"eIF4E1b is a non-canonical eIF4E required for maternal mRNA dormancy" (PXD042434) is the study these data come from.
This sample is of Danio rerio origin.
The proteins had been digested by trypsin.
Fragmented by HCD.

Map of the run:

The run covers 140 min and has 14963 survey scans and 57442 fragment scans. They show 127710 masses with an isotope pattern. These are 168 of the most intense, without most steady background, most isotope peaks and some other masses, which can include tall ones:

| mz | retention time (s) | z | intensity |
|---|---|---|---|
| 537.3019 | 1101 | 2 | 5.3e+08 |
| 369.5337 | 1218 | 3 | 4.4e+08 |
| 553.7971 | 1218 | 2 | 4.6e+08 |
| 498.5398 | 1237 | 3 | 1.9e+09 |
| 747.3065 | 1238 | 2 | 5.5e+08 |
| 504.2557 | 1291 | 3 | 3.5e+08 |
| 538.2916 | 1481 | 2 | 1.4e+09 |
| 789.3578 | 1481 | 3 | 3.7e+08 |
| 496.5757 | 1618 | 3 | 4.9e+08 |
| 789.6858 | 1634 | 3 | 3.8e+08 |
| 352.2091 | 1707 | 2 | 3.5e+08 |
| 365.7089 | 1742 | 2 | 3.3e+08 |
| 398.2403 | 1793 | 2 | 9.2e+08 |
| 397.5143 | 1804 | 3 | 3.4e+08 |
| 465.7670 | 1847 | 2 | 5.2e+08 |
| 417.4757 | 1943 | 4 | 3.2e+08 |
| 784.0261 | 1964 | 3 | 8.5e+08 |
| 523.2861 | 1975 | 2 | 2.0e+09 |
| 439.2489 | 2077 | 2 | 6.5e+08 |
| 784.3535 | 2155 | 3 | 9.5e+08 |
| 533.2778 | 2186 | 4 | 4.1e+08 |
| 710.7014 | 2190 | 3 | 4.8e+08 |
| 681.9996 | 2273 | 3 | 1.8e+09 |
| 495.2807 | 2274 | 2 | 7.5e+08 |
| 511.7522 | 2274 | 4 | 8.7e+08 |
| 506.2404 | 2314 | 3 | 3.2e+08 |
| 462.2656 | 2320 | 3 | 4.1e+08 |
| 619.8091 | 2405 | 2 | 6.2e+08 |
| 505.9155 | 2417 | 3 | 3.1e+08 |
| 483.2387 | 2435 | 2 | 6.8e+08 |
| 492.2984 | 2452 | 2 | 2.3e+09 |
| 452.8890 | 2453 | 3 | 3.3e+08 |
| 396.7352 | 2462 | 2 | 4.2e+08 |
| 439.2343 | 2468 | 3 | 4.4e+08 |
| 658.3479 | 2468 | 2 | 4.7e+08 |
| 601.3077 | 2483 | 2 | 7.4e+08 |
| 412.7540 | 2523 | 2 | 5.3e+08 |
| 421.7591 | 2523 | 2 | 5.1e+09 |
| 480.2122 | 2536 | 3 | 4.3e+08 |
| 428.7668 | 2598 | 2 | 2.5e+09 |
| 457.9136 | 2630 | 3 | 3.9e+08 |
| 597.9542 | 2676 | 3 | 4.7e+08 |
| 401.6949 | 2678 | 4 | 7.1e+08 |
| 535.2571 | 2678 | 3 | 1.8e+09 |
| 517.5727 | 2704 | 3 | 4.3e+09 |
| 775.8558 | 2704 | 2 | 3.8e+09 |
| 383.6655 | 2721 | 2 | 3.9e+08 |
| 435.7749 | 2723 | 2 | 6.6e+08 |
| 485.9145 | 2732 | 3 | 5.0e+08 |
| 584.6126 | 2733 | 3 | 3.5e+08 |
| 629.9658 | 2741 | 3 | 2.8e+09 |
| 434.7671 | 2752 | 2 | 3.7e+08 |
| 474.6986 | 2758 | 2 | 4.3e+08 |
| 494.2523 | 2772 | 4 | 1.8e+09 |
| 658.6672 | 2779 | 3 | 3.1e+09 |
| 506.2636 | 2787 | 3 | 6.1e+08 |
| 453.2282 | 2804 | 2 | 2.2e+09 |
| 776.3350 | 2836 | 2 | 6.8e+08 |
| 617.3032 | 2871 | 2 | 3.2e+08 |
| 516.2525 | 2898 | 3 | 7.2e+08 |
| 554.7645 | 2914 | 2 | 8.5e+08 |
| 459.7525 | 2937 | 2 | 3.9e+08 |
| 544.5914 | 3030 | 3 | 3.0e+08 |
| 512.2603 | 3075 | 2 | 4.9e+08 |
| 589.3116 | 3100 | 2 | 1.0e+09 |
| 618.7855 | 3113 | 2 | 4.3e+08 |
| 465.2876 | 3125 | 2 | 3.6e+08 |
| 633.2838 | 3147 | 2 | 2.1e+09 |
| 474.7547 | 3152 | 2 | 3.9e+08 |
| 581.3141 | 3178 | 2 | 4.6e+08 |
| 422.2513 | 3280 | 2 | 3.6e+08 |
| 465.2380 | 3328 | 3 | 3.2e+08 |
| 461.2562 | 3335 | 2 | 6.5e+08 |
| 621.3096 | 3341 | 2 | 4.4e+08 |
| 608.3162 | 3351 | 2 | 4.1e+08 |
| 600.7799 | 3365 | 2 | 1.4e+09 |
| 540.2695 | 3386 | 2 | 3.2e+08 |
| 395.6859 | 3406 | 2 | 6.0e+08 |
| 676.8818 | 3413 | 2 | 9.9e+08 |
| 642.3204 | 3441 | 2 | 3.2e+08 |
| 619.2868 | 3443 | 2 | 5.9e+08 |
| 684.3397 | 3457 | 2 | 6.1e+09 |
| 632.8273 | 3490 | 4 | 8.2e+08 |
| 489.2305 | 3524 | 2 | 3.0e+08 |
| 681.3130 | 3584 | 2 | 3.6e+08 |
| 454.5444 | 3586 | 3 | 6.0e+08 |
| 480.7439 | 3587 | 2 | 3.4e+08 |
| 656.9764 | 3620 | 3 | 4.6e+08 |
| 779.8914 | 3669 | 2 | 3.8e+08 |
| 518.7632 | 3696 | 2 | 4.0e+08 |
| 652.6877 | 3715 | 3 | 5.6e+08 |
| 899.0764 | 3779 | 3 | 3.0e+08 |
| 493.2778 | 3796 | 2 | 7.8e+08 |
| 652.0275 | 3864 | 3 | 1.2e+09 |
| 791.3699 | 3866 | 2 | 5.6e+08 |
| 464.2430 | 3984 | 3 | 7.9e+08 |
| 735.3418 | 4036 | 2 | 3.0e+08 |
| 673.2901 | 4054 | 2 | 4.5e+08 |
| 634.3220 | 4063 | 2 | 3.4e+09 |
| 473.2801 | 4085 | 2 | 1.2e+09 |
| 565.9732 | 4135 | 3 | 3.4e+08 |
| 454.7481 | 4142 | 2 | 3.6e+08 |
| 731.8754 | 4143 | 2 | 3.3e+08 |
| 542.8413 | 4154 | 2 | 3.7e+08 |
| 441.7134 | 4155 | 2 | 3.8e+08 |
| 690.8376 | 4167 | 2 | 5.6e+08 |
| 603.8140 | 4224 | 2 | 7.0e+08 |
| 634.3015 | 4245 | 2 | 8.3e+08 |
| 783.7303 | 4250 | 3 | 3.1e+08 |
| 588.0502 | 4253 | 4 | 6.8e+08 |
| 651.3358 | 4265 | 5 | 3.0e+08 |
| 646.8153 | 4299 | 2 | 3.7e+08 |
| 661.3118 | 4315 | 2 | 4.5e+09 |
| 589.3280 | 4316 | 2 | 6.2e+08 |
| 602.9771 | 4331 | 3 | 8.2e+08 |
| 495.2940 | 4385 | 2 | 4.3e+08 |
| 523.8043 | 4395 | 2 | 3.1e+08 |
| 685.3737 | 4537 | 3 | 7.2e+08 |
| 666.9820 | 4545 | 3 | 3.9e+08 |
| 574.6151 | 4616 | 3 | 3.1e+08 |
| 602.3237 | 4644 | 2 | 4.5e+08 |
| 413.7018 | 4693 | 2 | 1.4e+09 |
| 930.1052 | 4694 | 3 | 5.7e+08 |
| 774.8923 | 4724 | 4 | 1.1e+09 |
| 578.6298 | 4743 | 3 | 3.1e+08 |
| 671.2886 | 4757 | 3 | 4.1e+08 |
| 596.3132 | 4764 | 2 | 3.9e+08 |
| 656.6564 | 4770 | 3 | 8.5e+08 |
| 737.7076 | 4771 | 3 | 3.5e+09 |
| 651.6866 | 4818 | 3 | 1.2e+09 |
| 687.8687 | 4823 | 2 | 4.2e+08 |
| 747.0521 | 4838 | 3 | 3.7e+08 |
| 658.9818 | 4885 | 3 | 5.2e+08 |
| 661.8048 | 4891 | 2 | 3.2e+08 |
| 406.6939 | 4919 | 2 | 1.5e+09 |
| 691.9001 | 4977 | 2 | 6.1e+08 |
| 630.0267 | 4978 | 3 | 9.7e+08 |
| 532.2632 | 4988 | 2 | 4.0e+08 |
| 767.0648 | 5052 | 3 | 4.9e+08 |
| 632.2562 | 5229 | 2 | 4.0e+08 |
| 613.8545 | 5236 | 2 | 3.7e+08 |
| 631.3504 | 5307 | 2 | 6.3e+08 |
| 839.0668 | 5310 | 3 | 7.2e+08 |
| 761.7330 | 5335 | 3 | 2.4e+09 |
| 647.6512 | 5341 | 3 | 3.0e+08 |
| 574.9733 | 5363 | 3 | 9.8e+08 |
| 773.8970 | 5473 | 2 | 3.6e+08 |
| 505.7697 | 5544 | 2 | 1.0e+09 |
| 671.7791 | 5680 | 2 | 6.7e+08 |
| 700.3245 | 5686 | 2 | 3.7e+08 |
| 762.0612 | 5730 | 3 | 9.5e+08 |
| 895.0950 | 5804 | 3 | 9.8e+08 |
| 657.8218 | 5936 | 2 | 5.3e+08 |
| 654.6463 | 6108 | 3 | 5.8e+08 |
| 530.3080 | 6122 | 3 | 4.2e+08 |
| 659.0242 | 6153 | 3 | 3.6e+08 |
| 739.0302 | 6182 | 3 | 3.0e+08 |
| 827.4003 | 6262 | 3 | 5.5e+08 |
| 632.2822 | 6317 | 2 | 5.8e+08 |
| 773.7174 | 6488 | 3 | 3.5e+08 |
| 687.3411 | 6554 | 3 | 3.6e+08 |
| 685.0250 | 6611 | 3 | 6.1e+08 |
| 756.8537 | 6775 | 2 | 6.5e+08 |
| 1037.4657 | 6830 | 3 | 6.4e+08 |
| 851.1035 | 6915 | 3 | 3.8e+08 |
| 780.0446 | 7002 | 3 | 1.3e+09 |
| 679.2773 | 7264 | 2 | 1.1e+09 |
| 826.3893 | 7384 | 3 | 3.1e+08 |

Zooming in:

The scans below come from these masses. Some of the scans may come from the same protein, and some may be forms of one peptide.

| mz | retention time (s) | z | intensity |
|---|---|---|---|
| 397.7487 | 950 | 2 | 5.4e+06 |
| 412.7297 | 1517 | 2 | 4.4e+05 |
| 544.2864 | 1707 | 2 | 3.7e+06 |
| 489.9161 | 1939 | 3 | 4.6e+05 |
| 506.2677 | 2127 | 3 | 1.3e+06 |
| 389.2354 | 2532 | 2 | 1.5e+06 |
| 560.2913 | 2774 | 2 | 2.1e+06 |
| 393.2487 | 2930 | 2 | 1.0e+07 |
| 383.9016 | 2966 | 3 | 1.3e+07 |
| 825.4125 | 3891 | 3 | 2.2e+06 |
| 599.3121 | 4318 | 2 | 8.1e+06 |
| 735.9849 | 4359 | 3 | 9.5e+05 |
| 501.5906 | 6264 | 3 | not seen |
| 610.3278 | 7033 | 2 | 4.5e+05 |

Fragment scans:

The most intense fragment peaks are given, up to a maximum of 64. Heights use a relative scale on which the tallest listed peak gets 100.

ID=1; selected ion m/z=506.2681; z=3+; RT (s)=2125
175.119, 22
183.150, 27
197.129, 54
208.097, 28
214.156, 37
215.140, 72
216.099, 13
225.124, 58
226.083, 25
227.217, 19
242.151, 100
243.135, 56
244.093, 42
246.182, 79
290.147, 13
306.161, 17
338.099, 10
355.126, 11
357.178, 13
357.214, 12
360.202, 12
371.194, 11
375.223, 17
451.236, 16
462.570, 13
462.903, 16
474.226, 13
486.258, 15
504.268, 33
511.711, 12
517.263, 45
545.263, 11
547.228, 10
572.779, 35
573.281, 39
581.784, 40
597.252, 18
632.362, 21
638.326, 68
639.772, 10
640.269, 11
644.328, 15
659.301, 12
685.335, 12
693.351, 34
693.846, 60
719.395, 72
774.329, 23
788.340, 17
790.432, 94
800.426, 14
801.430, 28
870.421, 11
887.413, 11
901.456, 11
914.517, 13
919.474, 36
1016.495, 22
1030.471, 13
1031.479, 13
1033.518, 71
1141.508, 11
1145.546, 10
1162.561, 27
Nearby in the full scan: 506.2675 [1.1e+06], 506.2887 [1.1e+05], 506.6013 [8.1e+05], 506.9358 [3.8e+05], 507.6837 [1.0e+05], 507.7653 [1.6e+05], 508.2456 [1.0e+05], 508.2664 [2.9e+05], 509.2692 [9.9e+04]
Rank 1: LQLENEASKEEVK
Match probability: 99%
Other contenders: -
Fragment annotation: {"214.156": "a2", "215.140": "internal LE-CO", "216.099": "internal EN-CO", "225.124": "b2-NH3", "226.083": "internal EN-H2O", "242.151": "b2", "243.135": "internal LE", "244.093": "internal EN", "246.182": "y2", "357.178": "internal LEN", "357.214": "y3-H2O", "360.202": "y6++", "371.194": "internal QLE", "375.223": "y3", "451.236": "y8-H2O++", "486.258": "y4-H2O", "504.268": "y4", "517.263": "y9++", "572.779": "y10-H2O++", "573.281": "y10-H2O++ isotope", "581.784": "y10++", "632.362": "y5", "638.326": "y11++", "693.351": "y12-H2O++", "693.846": "y12-NH3++", "719.395": "y6", "790.432": "y7", "919.474": "y8", "1016.495": "y9-NH3", "1033.518": "y9", "1162.561": "y10"}

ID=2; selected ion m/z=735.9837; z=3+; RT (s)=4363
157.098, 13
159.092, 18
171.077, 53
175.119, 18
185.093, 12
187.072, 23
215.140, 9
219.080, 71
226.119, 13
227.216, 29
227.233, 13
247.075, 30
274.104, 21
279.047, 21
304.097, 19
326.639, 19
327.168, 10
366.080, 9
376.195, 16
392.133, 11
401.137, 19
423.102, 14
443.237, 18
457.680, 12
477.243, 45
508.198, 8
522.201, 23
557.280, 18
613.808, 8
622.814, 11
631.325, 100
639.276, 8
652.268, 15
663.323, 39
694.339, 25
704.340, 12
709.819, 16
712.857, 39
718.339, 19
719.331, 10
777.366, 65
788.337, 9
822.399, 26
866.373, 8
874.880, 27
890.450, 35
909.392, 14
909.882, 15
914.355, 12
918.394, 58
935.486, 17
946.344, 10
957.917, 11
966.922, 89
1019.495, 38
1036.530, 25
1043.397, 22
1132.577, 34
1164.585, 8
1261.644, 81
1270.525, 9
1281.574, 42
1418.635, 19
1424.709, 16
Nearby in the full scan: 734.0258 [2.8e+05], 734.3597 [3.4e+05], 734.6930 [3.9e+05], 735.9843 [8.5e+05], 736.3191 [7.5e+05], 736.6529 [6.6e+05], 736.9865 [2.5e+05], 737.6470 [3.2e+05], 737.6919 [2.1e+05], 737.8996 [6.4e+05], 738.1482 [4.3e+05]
Rank 1: DMGSC[+45.9877]EIYPQTIQHNPNGR
Match probability: 90%
Other contenders: -
Fragment annotation: {"175.119": "y1", "219.080": "a2", "247.075": "b2", "304.097": "b3", "327.168": "internal PQT", "366.080": "internal SC[+45.9877]E", "392.133": "internal C[+45.9877]EI", "423.102": "internal GSC[+45.9877]E", "443.237": "y4", "557.280": "y5", "622.814": "y11-NH3++", "631.325": "y11++", "694.339": "y6", "704.340": "y12-NH3++", "712.857": "y12++", "822.399": "y7", "935.486": "y8", "1019.495": "y9-NH3", "1036.530": "y9", "1164.585": "y10", "1261.644": "y11", "1424.709": "y12"}

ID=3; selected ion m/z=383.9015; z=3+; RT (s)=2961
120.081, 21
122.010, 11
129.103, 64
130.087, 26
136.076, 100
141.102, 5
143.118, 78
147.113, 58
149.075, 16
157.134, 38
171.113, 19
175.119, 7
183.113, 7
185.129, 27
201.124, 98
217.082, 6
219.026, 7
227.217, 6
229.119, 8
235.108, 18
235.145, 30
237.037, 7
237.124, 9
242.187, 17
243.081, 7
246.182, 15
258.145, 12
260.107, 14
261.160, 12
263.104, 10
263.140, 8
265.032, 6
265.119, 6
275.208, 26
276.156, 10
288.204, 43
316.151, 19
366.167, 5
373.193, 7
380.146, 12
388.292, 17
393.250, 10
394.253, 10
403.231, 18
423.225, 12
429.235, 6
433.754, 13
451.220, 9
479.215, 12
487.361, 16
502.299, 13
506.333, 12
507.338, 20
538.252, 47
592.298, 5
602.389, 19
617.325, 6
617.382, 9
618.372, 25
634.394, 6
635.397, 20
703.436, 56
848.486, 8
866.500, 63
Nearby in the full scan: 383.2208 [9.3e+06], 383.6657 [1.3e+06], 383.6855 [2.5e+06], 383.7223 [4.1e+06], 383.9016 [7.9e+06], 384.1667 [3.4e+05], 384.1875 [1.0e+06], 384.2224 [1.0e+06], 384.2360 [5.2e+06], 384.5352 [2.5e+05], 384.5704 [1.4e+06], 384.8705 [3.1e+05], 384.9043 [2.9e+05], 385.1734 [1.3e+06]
Rank 1: IAVYTDVLKK
Match probability: 99%
Other contenders: -
Fragment annotation: {"129.103": "y1-H2O", "130.087": "y1-NH3", "136.076": "imm. Y", "147.113": "y1", "157.134": "a2", "185.129": "b2", "275.208": "y2", "316.151": "internal TDV", "380.146": "internal YTD", "388.292": "y3", "429.235": "internal TDVL", "433.754": "y7++", "479.215": "internal VYTD", "487.361": "y4", "502.299": "b9++", "602.389": "y5", "703.436": "y6", "848.486": "y7-H2O", "866.500": "y7"}

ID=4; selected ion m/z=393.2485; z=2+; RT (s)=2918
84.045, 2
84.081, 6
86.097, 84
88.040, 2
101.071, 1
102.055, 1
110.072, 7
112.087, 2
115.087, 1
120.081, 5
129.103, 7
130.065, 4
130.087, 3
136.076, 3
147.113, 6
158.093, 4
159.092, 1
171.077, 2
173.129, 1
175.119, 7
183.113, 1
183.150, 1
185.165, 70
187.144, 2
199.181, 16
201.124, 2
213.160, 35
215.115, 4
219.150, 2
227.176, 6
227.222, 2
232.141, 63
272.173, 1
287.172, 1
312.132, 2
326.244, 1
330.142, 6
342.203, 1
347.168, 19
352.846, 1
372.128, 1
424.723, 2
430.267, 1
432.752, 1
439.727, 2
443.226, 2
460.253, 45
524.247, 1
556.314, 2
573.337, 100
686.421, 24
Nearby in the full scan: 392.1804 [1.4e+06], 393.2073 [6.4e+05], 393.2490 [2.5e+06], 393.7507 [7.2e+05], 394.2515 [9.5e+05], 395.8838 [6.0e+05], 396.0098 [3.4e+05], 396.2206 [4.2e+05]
Rank 1: VLIIDGR
Match probability: 99%
Other contenders: -
Fragment annotation: {"86.097": "imm. L/I", "88.040": "imm. D", "112.087": "imm. R-NH3", "158.093": "y1-NH3", "175.119": "y1", "185.165": "a2", "199.181": "internal LI-CO", "213.160": "b2", "215.115": "y2-NH3", "227.176": "internal LI", "232.141": "y2", "287.172": "y5++", "326.244": "b3", "330.142": "y3-NH3", "342.203": "internal IID", "347.168": "y3", "443.226": "y4-NH3", "460.253": "y4", "556.314": "y5-NH3", "573.337": "y5", "686.421": "y6"}

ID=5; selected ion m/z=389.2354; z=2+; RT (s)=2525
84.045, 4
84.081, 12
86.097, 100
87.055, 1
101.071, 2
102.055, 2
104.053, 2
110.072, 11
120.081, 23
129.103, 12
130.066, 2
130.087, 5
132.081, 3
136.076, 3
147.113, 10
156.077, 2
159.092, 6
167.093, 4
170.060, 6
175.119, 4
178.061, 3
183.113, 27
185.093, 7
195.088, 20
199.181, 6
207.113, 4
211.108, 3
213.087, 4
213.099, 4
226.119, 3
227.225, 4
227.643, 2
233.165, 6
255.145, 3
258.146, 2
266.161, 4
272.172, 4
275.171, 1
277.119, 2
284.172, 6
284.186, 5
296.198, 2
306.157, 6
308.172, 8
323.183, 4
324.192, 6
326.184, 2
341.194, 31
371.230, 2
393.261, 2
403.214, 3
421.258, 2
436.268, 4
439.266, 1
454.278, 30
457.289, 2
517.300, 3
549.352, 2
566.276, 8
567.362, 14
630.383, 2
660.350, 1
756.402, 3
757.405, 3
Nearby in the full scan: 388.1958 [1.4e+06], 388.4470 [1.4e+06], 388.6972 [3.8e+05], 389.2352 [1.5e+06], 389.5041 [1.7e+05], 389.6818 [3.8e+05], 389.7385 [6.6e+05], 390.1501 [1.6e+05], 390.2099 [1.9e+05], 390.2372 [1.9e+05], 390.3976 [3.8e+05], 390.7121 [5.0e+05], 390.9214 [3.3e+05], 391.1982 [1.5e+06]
Rank 1: [-17.0265]-QVLLGHK
Match probability: 98%
Other contenders: -
Fragment annotation: {"84.045": "a1", "84.081": "imm. K-NH3", "86.097": "imm. L/I", "101.071": "imm. Q", "110.072": "imm. H", "129.103": "y1-H2O", "130.087": "y1-NH3", "147.113": "y1", "167.093": "internal GH-CO", "183.113": "a2", "195.088": "internal GH", "211.108": "b2", "227.643": "y4++", "266.161": "y2-H2O", "284.172": "y2", "284.186": "y5++", "296.198": "a3", "308.172": "internal LGH", "323.183": "y3-H2O", "324.192": "b3", "341.194": "y3", "421.258": "internal LLGH", "436.268": "y4-H2O", "454.278": "y4", "567.362": "y5"}

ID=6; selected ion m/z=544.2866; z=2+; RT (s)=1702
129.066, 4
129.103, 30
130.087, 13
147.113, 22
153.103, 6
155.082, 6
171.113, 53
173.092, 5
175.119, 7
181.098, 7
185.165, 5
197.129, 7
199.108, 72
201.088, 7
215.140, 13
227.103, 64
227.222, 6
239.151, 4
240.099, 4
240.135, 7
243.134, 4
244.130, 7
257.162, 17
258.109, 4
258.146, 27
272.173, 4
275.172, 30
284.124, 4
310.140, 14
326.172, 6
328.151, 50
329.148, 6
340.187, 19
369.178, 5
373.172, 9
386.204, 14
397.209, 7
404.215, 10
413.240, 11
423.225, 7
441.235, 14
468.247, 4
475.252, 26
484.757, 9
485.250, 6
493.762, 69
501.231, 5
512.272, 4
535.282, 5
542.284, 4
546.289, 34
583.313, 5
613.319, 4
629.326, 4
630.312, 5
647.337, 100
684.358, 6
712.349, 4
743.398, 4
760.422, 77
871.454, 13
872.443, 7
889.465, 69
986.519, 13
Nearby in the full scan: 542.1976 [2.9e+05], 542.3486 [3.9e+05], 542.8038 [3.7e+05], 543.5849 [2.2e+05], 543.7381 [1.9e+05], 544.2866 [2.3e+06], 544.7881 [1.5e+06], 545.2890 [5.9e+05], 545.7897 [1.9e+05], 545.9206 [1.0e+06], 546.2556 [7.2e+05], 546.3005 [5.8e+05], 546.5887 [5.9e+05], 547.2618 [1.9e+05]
Rank 1: TPEITAAEQK
Match probability: 99%
Other contenders: -
Fragment annotation: {"129.103": "y1-H2O", "130.087": "y1-NH3", "147.113": "y1", "155.082": "internal TA-H2O", "171.113": "a2", "173.092": "internal TA", "181.098": "b2-H2O", "197.129": "internal IT-H2O", "199.108": "b2", "201.088": "internal AE", "215.140": "internal IT", "227.103": "internal PE", "240.099": "internal EQ-H2O", "243.134": "internal EI", "244.130": "internal TAA", "257.162": "y2-H2O", "258.109": "internal EQ", "258.146": "y2-NH3", "275.172": "y2", "310.140": "b3-H2O", "328.151": "b3", "329.148": "internal AEQ", "340.187": "internal PEI", "373.172": "internal TAAE", "386.204": "y3-H2O", "404.215": "y3", "413.240": "a4", "423.225": "b4-H2O", "441.235": "b4", "475.252": "y4", "484.757": "y9-H2O++", "485.250": "y9-NH3++", "493.762": "y9++", "512.272": "internal PEITA", "535.282": "p-H2O++", "542.284": "b5", "546.289": "y5", "583.313": "internal PEITAA", "613.319": "b6", "629.326": "y6-H2O", "630.312": "y6-NH3", "647.337": "y6", "684.358": "b7", "743.398": "y7-NH3", "760.422": "y7", "871.454": "y8-H2O", "872.443": "y8-NH3", "889.465": "y8", "986.519": "y9"}

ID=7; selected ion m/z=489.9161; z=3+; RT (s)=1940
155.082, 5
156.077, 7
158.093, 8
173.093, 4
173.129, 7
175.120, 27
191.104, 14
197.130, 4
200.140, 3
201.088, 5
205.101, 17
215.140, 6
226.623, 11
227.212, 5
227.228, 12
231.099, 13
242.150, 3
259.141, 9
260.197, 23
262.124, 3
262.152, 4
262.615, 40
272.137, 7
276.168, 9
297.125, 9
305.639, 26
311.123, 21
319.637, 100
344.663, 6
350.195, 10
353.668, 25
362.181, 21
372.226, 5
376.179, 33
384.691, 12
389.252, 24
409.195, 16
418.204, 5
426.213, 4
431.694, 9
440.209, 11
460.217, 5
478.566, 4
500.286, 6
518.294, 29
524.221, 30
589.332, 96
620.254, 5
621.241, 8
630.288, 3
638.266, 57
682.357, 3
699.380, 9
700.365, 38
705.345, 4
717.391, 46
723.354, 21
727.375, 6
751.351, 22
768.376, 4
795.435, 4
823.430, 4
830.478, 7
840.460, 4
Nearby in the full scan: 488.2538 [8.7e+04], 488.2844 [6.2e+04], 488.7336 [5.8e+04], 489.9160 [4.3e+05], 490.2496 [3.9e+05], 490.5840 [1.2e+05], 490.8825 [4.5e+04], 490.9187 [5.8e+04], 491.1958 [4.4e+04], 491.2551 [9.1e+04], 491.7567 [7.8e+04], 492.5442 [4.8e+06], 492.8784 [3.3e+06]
Rank 1: RDHDNLQAELTR
Match probability: 99%
Other contenders: -
Fragment annotation: {"158.093": "y1-NH3", "173.093": "internal AE-CO", "175.120": "y1", "197.130": "internal LT-H2O", "201.088": "internal AE", "205.101": "b3++", "215.140": "internal LT", "242.150": "internal LQ", "259.141": "y2-NH3", "262.615": "b4++", "272.137": "b2", "276.168": "y2", "311.123": "b5-NH3++", "319.637": "b5++", "350.195": "y6-H2O++", "372.226": "y3-NH3", "376.179": "b6++", "389.252": "y3", "409.195": "b3", "431.694": "b7-NH3++", "440.209": "b7++", "500.286": "y4-H2O", "518.294": "y4", "524.221": "b4", "589.332": "y5", "620.254": "b5-H2O", "621.241": "b5-NH3", "638.266": "b5", "699.380": "y6-H2O", "700.365": "y6-NH3", "717.391": "y6", "723.354": "a6", "751.351": "b6", "830.478": "y7"}

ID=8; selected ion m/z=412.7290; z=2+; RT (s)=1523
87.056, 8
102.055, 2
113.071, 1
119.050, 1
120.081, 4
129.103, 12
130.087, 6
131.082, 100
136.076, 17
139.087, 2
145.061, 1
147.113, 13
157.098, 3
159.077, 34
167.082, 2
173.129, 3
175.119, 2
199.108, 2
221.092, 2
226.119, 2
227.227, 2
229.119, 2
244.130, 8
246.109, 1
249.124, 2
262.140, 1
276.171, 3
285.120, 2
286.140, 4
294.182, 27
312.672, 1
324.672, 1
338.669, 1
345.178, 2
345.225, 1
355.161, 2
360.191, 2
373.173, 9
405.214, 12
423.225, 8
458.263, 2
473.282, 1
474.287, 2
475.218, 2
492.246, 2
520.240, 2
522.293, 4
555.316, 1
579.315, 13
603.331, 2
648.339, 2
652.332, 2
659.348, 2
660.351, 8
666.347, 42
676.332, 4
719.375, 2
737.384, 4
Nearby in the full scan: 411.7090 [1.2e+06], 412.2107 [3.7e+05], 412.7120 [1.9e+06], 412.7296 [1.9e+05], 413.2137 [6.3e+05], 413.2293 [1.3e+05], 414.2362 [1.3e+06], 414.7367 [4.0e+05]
Rank 1: unidentified
A peptide near this m/z would explain some peaks: SASGVEFK [z=2] - y1 147.113, b2 159.077, b3 246.109, y2 294.182, y3 423.225, y4 522.293, y5 579.315, y6 666.347, y7 737.384

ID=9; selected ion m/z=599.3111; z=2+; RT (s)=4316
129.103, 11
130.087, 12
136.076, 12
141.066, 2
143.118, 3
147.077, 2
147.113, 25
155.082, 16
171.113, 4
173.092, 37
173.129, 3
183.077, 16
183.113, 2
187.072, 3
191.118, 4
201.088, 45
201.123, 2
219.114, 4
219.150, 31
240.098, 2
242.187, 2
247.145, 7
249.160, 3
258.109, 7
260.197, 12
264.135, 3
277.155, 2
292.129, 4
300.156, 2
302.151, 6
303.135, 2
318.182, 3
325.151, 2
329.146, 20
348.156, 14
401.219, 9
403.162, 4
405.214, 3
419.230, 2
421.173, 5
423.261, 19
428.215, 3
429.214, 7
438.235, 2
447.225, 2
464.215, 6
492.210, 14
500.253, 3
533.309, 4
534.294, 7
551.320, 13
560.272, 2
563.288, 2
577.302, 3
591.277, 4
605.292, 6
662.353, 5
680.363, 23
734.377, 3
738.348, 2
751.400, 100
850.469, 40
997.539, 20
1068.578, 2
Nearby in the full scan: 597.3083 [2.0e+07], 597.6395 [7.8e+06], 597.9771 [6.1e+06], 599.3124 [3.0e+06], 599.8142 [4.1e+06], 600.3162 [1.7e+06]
Rank 1: EAFVAEQYLK
Match probability: 99%
Other contenders: -
Fragment annotation: {"129.103": "y1-H2O", "130.087": "y1-NH3", "136.076": "imm. Y", "143.118": "internal VA-CO", "147.113": "y1", "171.113": "internal VA", "173.092": "a2", "183.077": "b2-H2O", "191.118": "internal AF-CO", "201.088": "b2", "219.114": "internal AF", "219.150": "internal FV-CO", "240.098": "internal EQ-H2O", "242.187": "y2-H2O", "247.145": "internal FV", "249.160": "internal YL-CO", "258.109": "internal EQ", "260.197": "y2", "264.135": "internal QY-CO", "277.155": "internal YL", "292.129": "internal QY", "300.156": "internal VAE", "318.182": "internal AFV", "329.146": "internal AEQ", "348.156": "b3", "403.162": "internal EQY-H2O", "405.214": "internal QYL", "419.230": "a4", "421.173": "internal EQY", "423.261": "y3", "428.215": "internal VAEQ", "429.214": "b4-H2O", "447.225": "b4", "492.210": "internal AEQY", "500.253": "b5-H2O", "533.309": "y4-H2O", "534.294": "y4-NH3", "551.320": "y4", "662.353": "y5-H2O", "680.363": "y5", "734.377": "y6-NH3", "751.400": "y6", "850.469": "y7", "997.539": "y8", "1068.578": "y9"}

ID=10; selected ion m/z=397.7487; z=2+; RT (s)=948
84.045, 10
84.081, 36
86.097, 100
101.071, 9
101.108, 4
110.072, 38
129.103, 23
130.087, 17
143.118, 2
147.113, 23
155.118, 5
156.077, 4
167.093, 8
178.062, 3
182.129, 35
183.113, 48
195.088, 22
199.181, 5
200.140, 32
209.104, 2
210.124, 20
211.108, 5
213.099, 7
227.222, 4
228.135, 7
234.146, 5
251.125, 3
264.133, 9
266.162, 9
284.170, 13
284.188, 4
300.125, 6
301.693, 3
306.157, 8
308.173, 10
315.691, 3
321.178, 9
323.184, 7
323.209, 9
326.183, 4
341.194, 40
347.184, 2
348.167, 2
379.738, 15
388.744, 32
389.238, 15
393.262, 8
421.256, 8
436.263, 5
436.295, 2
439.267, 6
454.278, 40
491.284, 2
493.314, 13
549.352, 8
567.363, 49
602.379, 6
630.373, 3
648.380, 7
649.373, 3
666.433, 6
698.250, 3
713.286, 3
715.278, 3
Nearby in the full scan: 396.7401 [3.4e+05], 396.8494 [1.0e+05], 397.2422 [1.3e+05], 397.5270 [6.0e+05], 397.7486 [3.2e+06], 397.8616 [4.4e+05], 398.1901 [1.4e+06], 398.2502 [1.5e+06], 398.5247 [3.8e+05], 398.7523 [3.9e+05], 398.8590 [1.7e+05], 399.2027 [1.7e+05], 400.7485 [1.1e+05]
Compared with scan 5, the neutral mass is about 17.03 Da heavier. Shared peaks include that scan's y1, y2, y3, y4, y5 and y5++. Shifted by that mass: scan 5's b2 to 228.135.
Rank 1: QVLLGHK
Match probability: 99%
Other contenders: -
Fragment annotation: {"84.045": "imm. Q-NH3", "84.081": "imm. K-NH3", "86.097": "imm. L/I", "101.071": "a1", "101.108": "imm. K", "110.072": "imm. H", "129.103": "y1-H2O", "130.087": "y1-NH3", "147.113": "y1", "167.093": "internal GH-CO", "195.088": "internal GH", "200.140": "a2", "210.124": "b2-H2O", "211.108": "b2-NH3", "228.135": "b2", "266.162": "y2-H2O", "284.170": "y2", "284.188": "y5++", "308.173": "internal LGH", "315.691": "b6-H2O++", "323.184": "y3-H2O", "323.209": "b3-H2O", "341.194": "y3", "388.744": "p-H2O++", "389.238": "p-NH3++", "421.256": "internal LLGH", "436.295": "b4-H2O", "454.278": "y4", "493.314": "b5-H2O", "567.363": "y5", "630.373": "b6-H2O", "648.380": "b6", "666.433": "y6"}

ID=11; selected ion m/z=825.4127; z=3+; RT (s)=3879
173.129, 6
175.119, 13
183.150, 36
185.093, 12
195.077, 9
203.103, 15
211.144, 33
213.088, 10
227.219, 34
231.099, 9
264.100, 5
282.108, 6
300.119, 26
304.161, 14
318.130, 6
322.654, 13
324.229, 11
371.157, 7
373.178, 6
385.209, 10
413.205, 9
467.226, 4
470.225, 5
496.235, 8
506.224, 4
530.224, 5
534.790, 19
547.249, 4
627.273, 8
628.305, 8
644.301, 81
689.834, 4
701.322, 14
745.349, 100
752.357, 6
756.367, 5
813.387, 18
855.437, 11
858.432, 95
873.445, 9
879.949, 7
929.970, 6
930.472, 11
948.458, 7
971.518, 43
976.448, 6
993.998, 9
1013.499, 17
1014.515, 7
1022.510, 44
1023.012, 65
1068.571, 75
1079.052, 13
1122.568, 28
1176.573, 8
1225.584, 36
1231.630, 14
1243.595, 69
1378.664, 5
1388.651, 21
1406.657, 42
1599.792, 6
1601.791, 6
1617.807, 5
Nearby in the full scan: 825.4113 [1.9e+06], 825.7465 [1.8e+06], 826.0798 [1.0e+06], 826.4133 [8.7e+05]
Rank 1: ETSLGQTRPASDYPLITPNEER
Match probability: 99%
Other contenders: -
Fragment annotation: {"175.119": "y1", "183.150": "internal PL-CO", "203.103": "a2", "211.144": "internal PL", "213.088": "b2-H2O", "231.099": "b2", "300.119": "b3-H2O", "304.161": "y2", "318.130": "b3", "322.654": "y5++", "324.229": "internal PLI", "371.157": "internal PASD", "373.178": "y6++", "413.205": "b4-H2O", "470.225": "b5-H2O", "530.224": "y4-NH3", "534.790": "y9++", "547.249": "y4", "627.273": "y5-NH3", "644.301": "y5", "745.349": "y6", "752.357": "b14++", "855.437": "b8-H2O", "858.432": "y7", "873.445": "b8", "929.970": "y16++", "930.472": "y16++ isotope", "971.518": "y8", "993.998": "y17++", "1013.499": "y18-H2O++", "1022.510": "y18++", "1023.012": "y18++ isotope", "1068.571": "y9", "1079.052": "y19++", "1122.568": "y20++", "1225.584": "b12-H2O", "1231.630": "y10", "1243.595": "b12", "1378.664": "a13", "1388.651": "b13-H2O", "1406.657": "b13", "1601.791": "y14"}

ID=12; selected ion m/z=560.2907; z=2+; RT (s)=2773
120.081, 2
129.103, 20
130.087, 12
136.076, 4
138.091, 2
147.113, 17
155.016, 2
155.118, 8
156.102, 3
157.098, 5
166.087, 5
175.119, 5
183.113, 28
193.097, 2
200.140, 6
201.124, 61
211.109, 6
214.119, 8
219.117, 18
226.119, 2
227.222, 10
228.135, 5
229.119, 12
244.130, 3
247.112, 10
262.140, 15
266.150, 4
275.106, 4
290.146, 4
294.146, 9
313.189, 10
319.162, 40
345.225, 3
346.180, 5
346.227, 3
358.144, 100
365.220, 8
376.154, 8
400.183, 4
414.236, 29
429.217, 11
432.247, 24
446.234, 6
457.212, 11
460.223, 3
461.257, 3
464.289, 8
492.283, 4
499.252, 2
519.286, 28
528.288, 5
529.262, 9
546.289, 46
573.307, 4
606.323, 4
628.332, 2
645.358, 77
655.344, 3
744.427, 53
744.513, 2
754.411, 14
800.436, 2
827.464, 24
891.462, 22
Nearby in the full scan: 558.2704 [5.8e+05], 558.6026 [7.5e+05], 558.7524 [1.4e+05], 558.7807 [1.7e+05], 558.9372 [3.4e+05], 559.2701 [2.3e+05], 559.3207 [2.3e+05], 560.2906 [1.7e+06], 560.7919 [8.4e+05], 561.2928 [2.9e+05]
Rank 1: EVM[+15.9949]VVNIGDK
Match probability: 99%
Other contenders: -
Fragment annotation: {"129.103": "y1-H2O", "130.087": "y1-NH3", "147.113": "y1", "200.140": "internal NI-CO", "201.124": "a2", "211.109": "b2-H2O", "214.119": "internal VN", "219.117": "internal VM[+15.9949]-CO", "228.135": "internal NI", "229.119": "b2", "244.130": "y2-H2O", "247.112": "internal VM[+15.9949]", "262.140": "y2", "313.189": "internal VVN", "319.162": "y3", "346.180": "internal VM[+15.9949]V", "358.144": "b3-H2O", "376.154": "b3", "400.183": "internal NIGD", "414.236": "y4-H2O", "432.247": "y4", "446.234": "y8++", "457.212": "b4-H2O", "460.223": "internal M[+15.9949]VVN", "528.288": "p-CH4SO++", "529.262": "y5-NH3", "546.289": "y5", "628.332": "y6-NH3", "645.358": "y6", "744.427": "y7", "827.464": "y8-CH4SO", "891.462": "y8"}

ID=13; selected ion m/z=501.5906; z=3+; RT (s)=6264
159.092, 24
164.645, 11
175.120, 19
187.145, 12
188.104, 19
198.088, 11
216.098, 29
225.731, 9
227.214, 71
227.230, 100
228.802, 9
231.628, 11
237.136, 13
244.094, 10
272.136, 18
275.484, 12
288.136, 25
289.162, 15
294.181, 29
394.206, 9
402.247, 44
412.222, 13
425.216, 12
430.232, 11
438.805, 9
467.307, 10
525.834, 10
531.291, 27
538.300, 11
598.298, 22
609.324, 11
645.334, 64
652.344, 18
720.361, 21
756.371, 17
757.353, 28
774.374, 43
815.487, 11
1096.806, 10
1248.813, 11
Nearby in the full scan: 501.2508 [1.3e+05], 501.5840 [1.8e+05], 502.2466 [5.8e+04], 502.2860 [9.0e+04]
Rank 1: NTITWLENELNR
Match probability: 99%
Other contenders: -
Fragment annotation: {"159.092": "imm. W", "175.120": "y1", "188.104": "a2", "198.088": "b2-H2O", "216.098": "b2", "244.094": "internal EN", "272.136": "y2-NH3", "288.136": "internal TW", "289.162": "y2", "402.247": "y3", "412.222": "b4-H2O", "430.232": "b4", "531.291": "y4", "598.298": "b5-H2O", "645.334": "y5", "756.371": "y6-H2O", "757.353": "y6-NH3", "774.374": "y6"}
Probable co-eluting peptide: HVSTLNIQLSDFK [z=3] - b2 237.136, y2 294.181, b4 425.216, b5 538.300, y5 609.324, b6 652.344

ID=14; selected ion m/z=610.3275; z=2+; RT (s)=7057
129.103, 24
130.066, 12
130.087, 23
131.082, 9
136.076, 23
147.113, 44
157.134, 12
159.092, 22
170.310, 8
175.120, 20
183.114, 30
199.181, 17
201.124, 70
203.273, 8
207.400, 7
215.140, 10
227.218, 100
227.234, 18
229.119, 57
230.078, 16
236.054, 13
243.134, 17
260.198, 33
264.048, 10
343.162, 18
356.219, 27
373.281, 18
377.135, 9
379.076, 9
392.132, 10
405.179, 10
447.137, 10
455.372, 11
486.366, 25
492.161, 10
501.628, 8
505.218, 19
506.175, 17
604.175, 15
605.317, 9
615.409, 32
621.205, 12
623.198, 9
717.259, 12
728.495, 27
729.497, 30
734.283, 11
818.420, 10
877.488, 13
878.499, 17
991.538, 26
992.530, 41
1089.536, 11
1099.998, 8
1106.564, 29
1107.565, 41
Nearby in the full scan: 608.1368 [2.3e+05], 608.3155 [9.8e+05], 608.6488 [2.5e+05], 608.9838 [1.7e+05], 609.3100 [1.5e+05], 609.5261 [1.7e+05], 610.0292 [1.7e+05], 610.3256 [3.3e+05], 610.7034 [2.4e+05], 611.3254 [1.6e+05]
Rank 1: LDNC[+45.9877]LELLIK
Match probability: 90%
Other contenders: -
Fragment annotation: {"129.103": "y1-H2O", "130.087": "y1-NH3", "147.113": "y1", "201.124": "a2", "229.119": "b2", "260.198": "y2", "343.162": "b3", "356.219": "internal LEL", "373.281": "y3", "377.135": "internal NC[+45.9877]L", "379.076": "internal DNC[+45.9877]", "392.132": "internal C[+45.9877]LE", "486.366": "y4", "492.161": "b4", "505.218": "internal C[+45.9877]LEL", "506.175": "internal NC[+45.9877]LE", "615.409": "y5", "717.259": "b6-NH3", "728.495": "y6", "734.283": "b6", "877.488": "y7", "991.538": "y8", "1089.536": "y9-NH3", "1106.564": "y9"}

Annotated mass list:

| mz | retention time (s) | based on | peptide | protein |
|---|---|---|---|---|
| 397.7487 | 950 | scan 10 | QVLLGHK | rpl13a |
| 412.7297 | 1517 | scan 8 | unlabelled | - |
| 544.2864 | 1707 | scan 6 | TPEITAAEQK | copb2 |
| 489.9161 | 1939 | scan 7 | RDHDNLQAELTR | kif5ba |
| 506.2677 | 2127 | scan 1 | LQLENEASKEEVK | kif5ba |
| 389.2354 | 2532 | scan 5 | [-17.0265]-QVLLGHK | rpl13a |
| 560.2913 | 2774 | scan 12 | EVM[+15.9949]VVNIGDK | atp5f1c |
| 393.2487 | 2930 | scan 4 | VLIIDGR | rpl13a |
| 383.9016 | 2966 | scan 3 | IAVYTDVLKK | rpl13a |
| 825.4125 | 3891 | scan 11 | ETSLGQTRPASDYPLITPNEER | copb2 |
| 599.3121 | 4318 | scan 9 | EAFVAEQYLK | copb2 |
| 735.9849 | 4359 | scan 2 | DMGSC[+45.9877]EIYPQTIQHNPNGR | copb2 |
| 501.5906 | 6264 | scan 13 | NTITWLENELNR | kif5ba |
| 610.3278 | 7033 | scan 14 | LDNC[+45.9877]LELLIK | copb2 |

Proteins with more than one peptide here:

- Scans 1, 7 and 13: 3 peptides of Kinesin-like protein (kif5ba, A0A8M2BJ79). These scans cover residues 356-367 and 470-494 of its 969 residues.
- Scans 2, 6, 9, 11 and 14: 5 peptides of Coatomer subunit beta' (copb2, Q6JWU7). These scans cover residues 347-365, 738-747, 803-834 and 894-903 of its 934 residues.
- Scans 3, 4, 5 and 10: 3 peptides of Large ribosomal subunit protein uL13 (rpl13a, Q1LYB7). These scans cover residues 8-14, 28-34 and 191-200 of its 205 residues.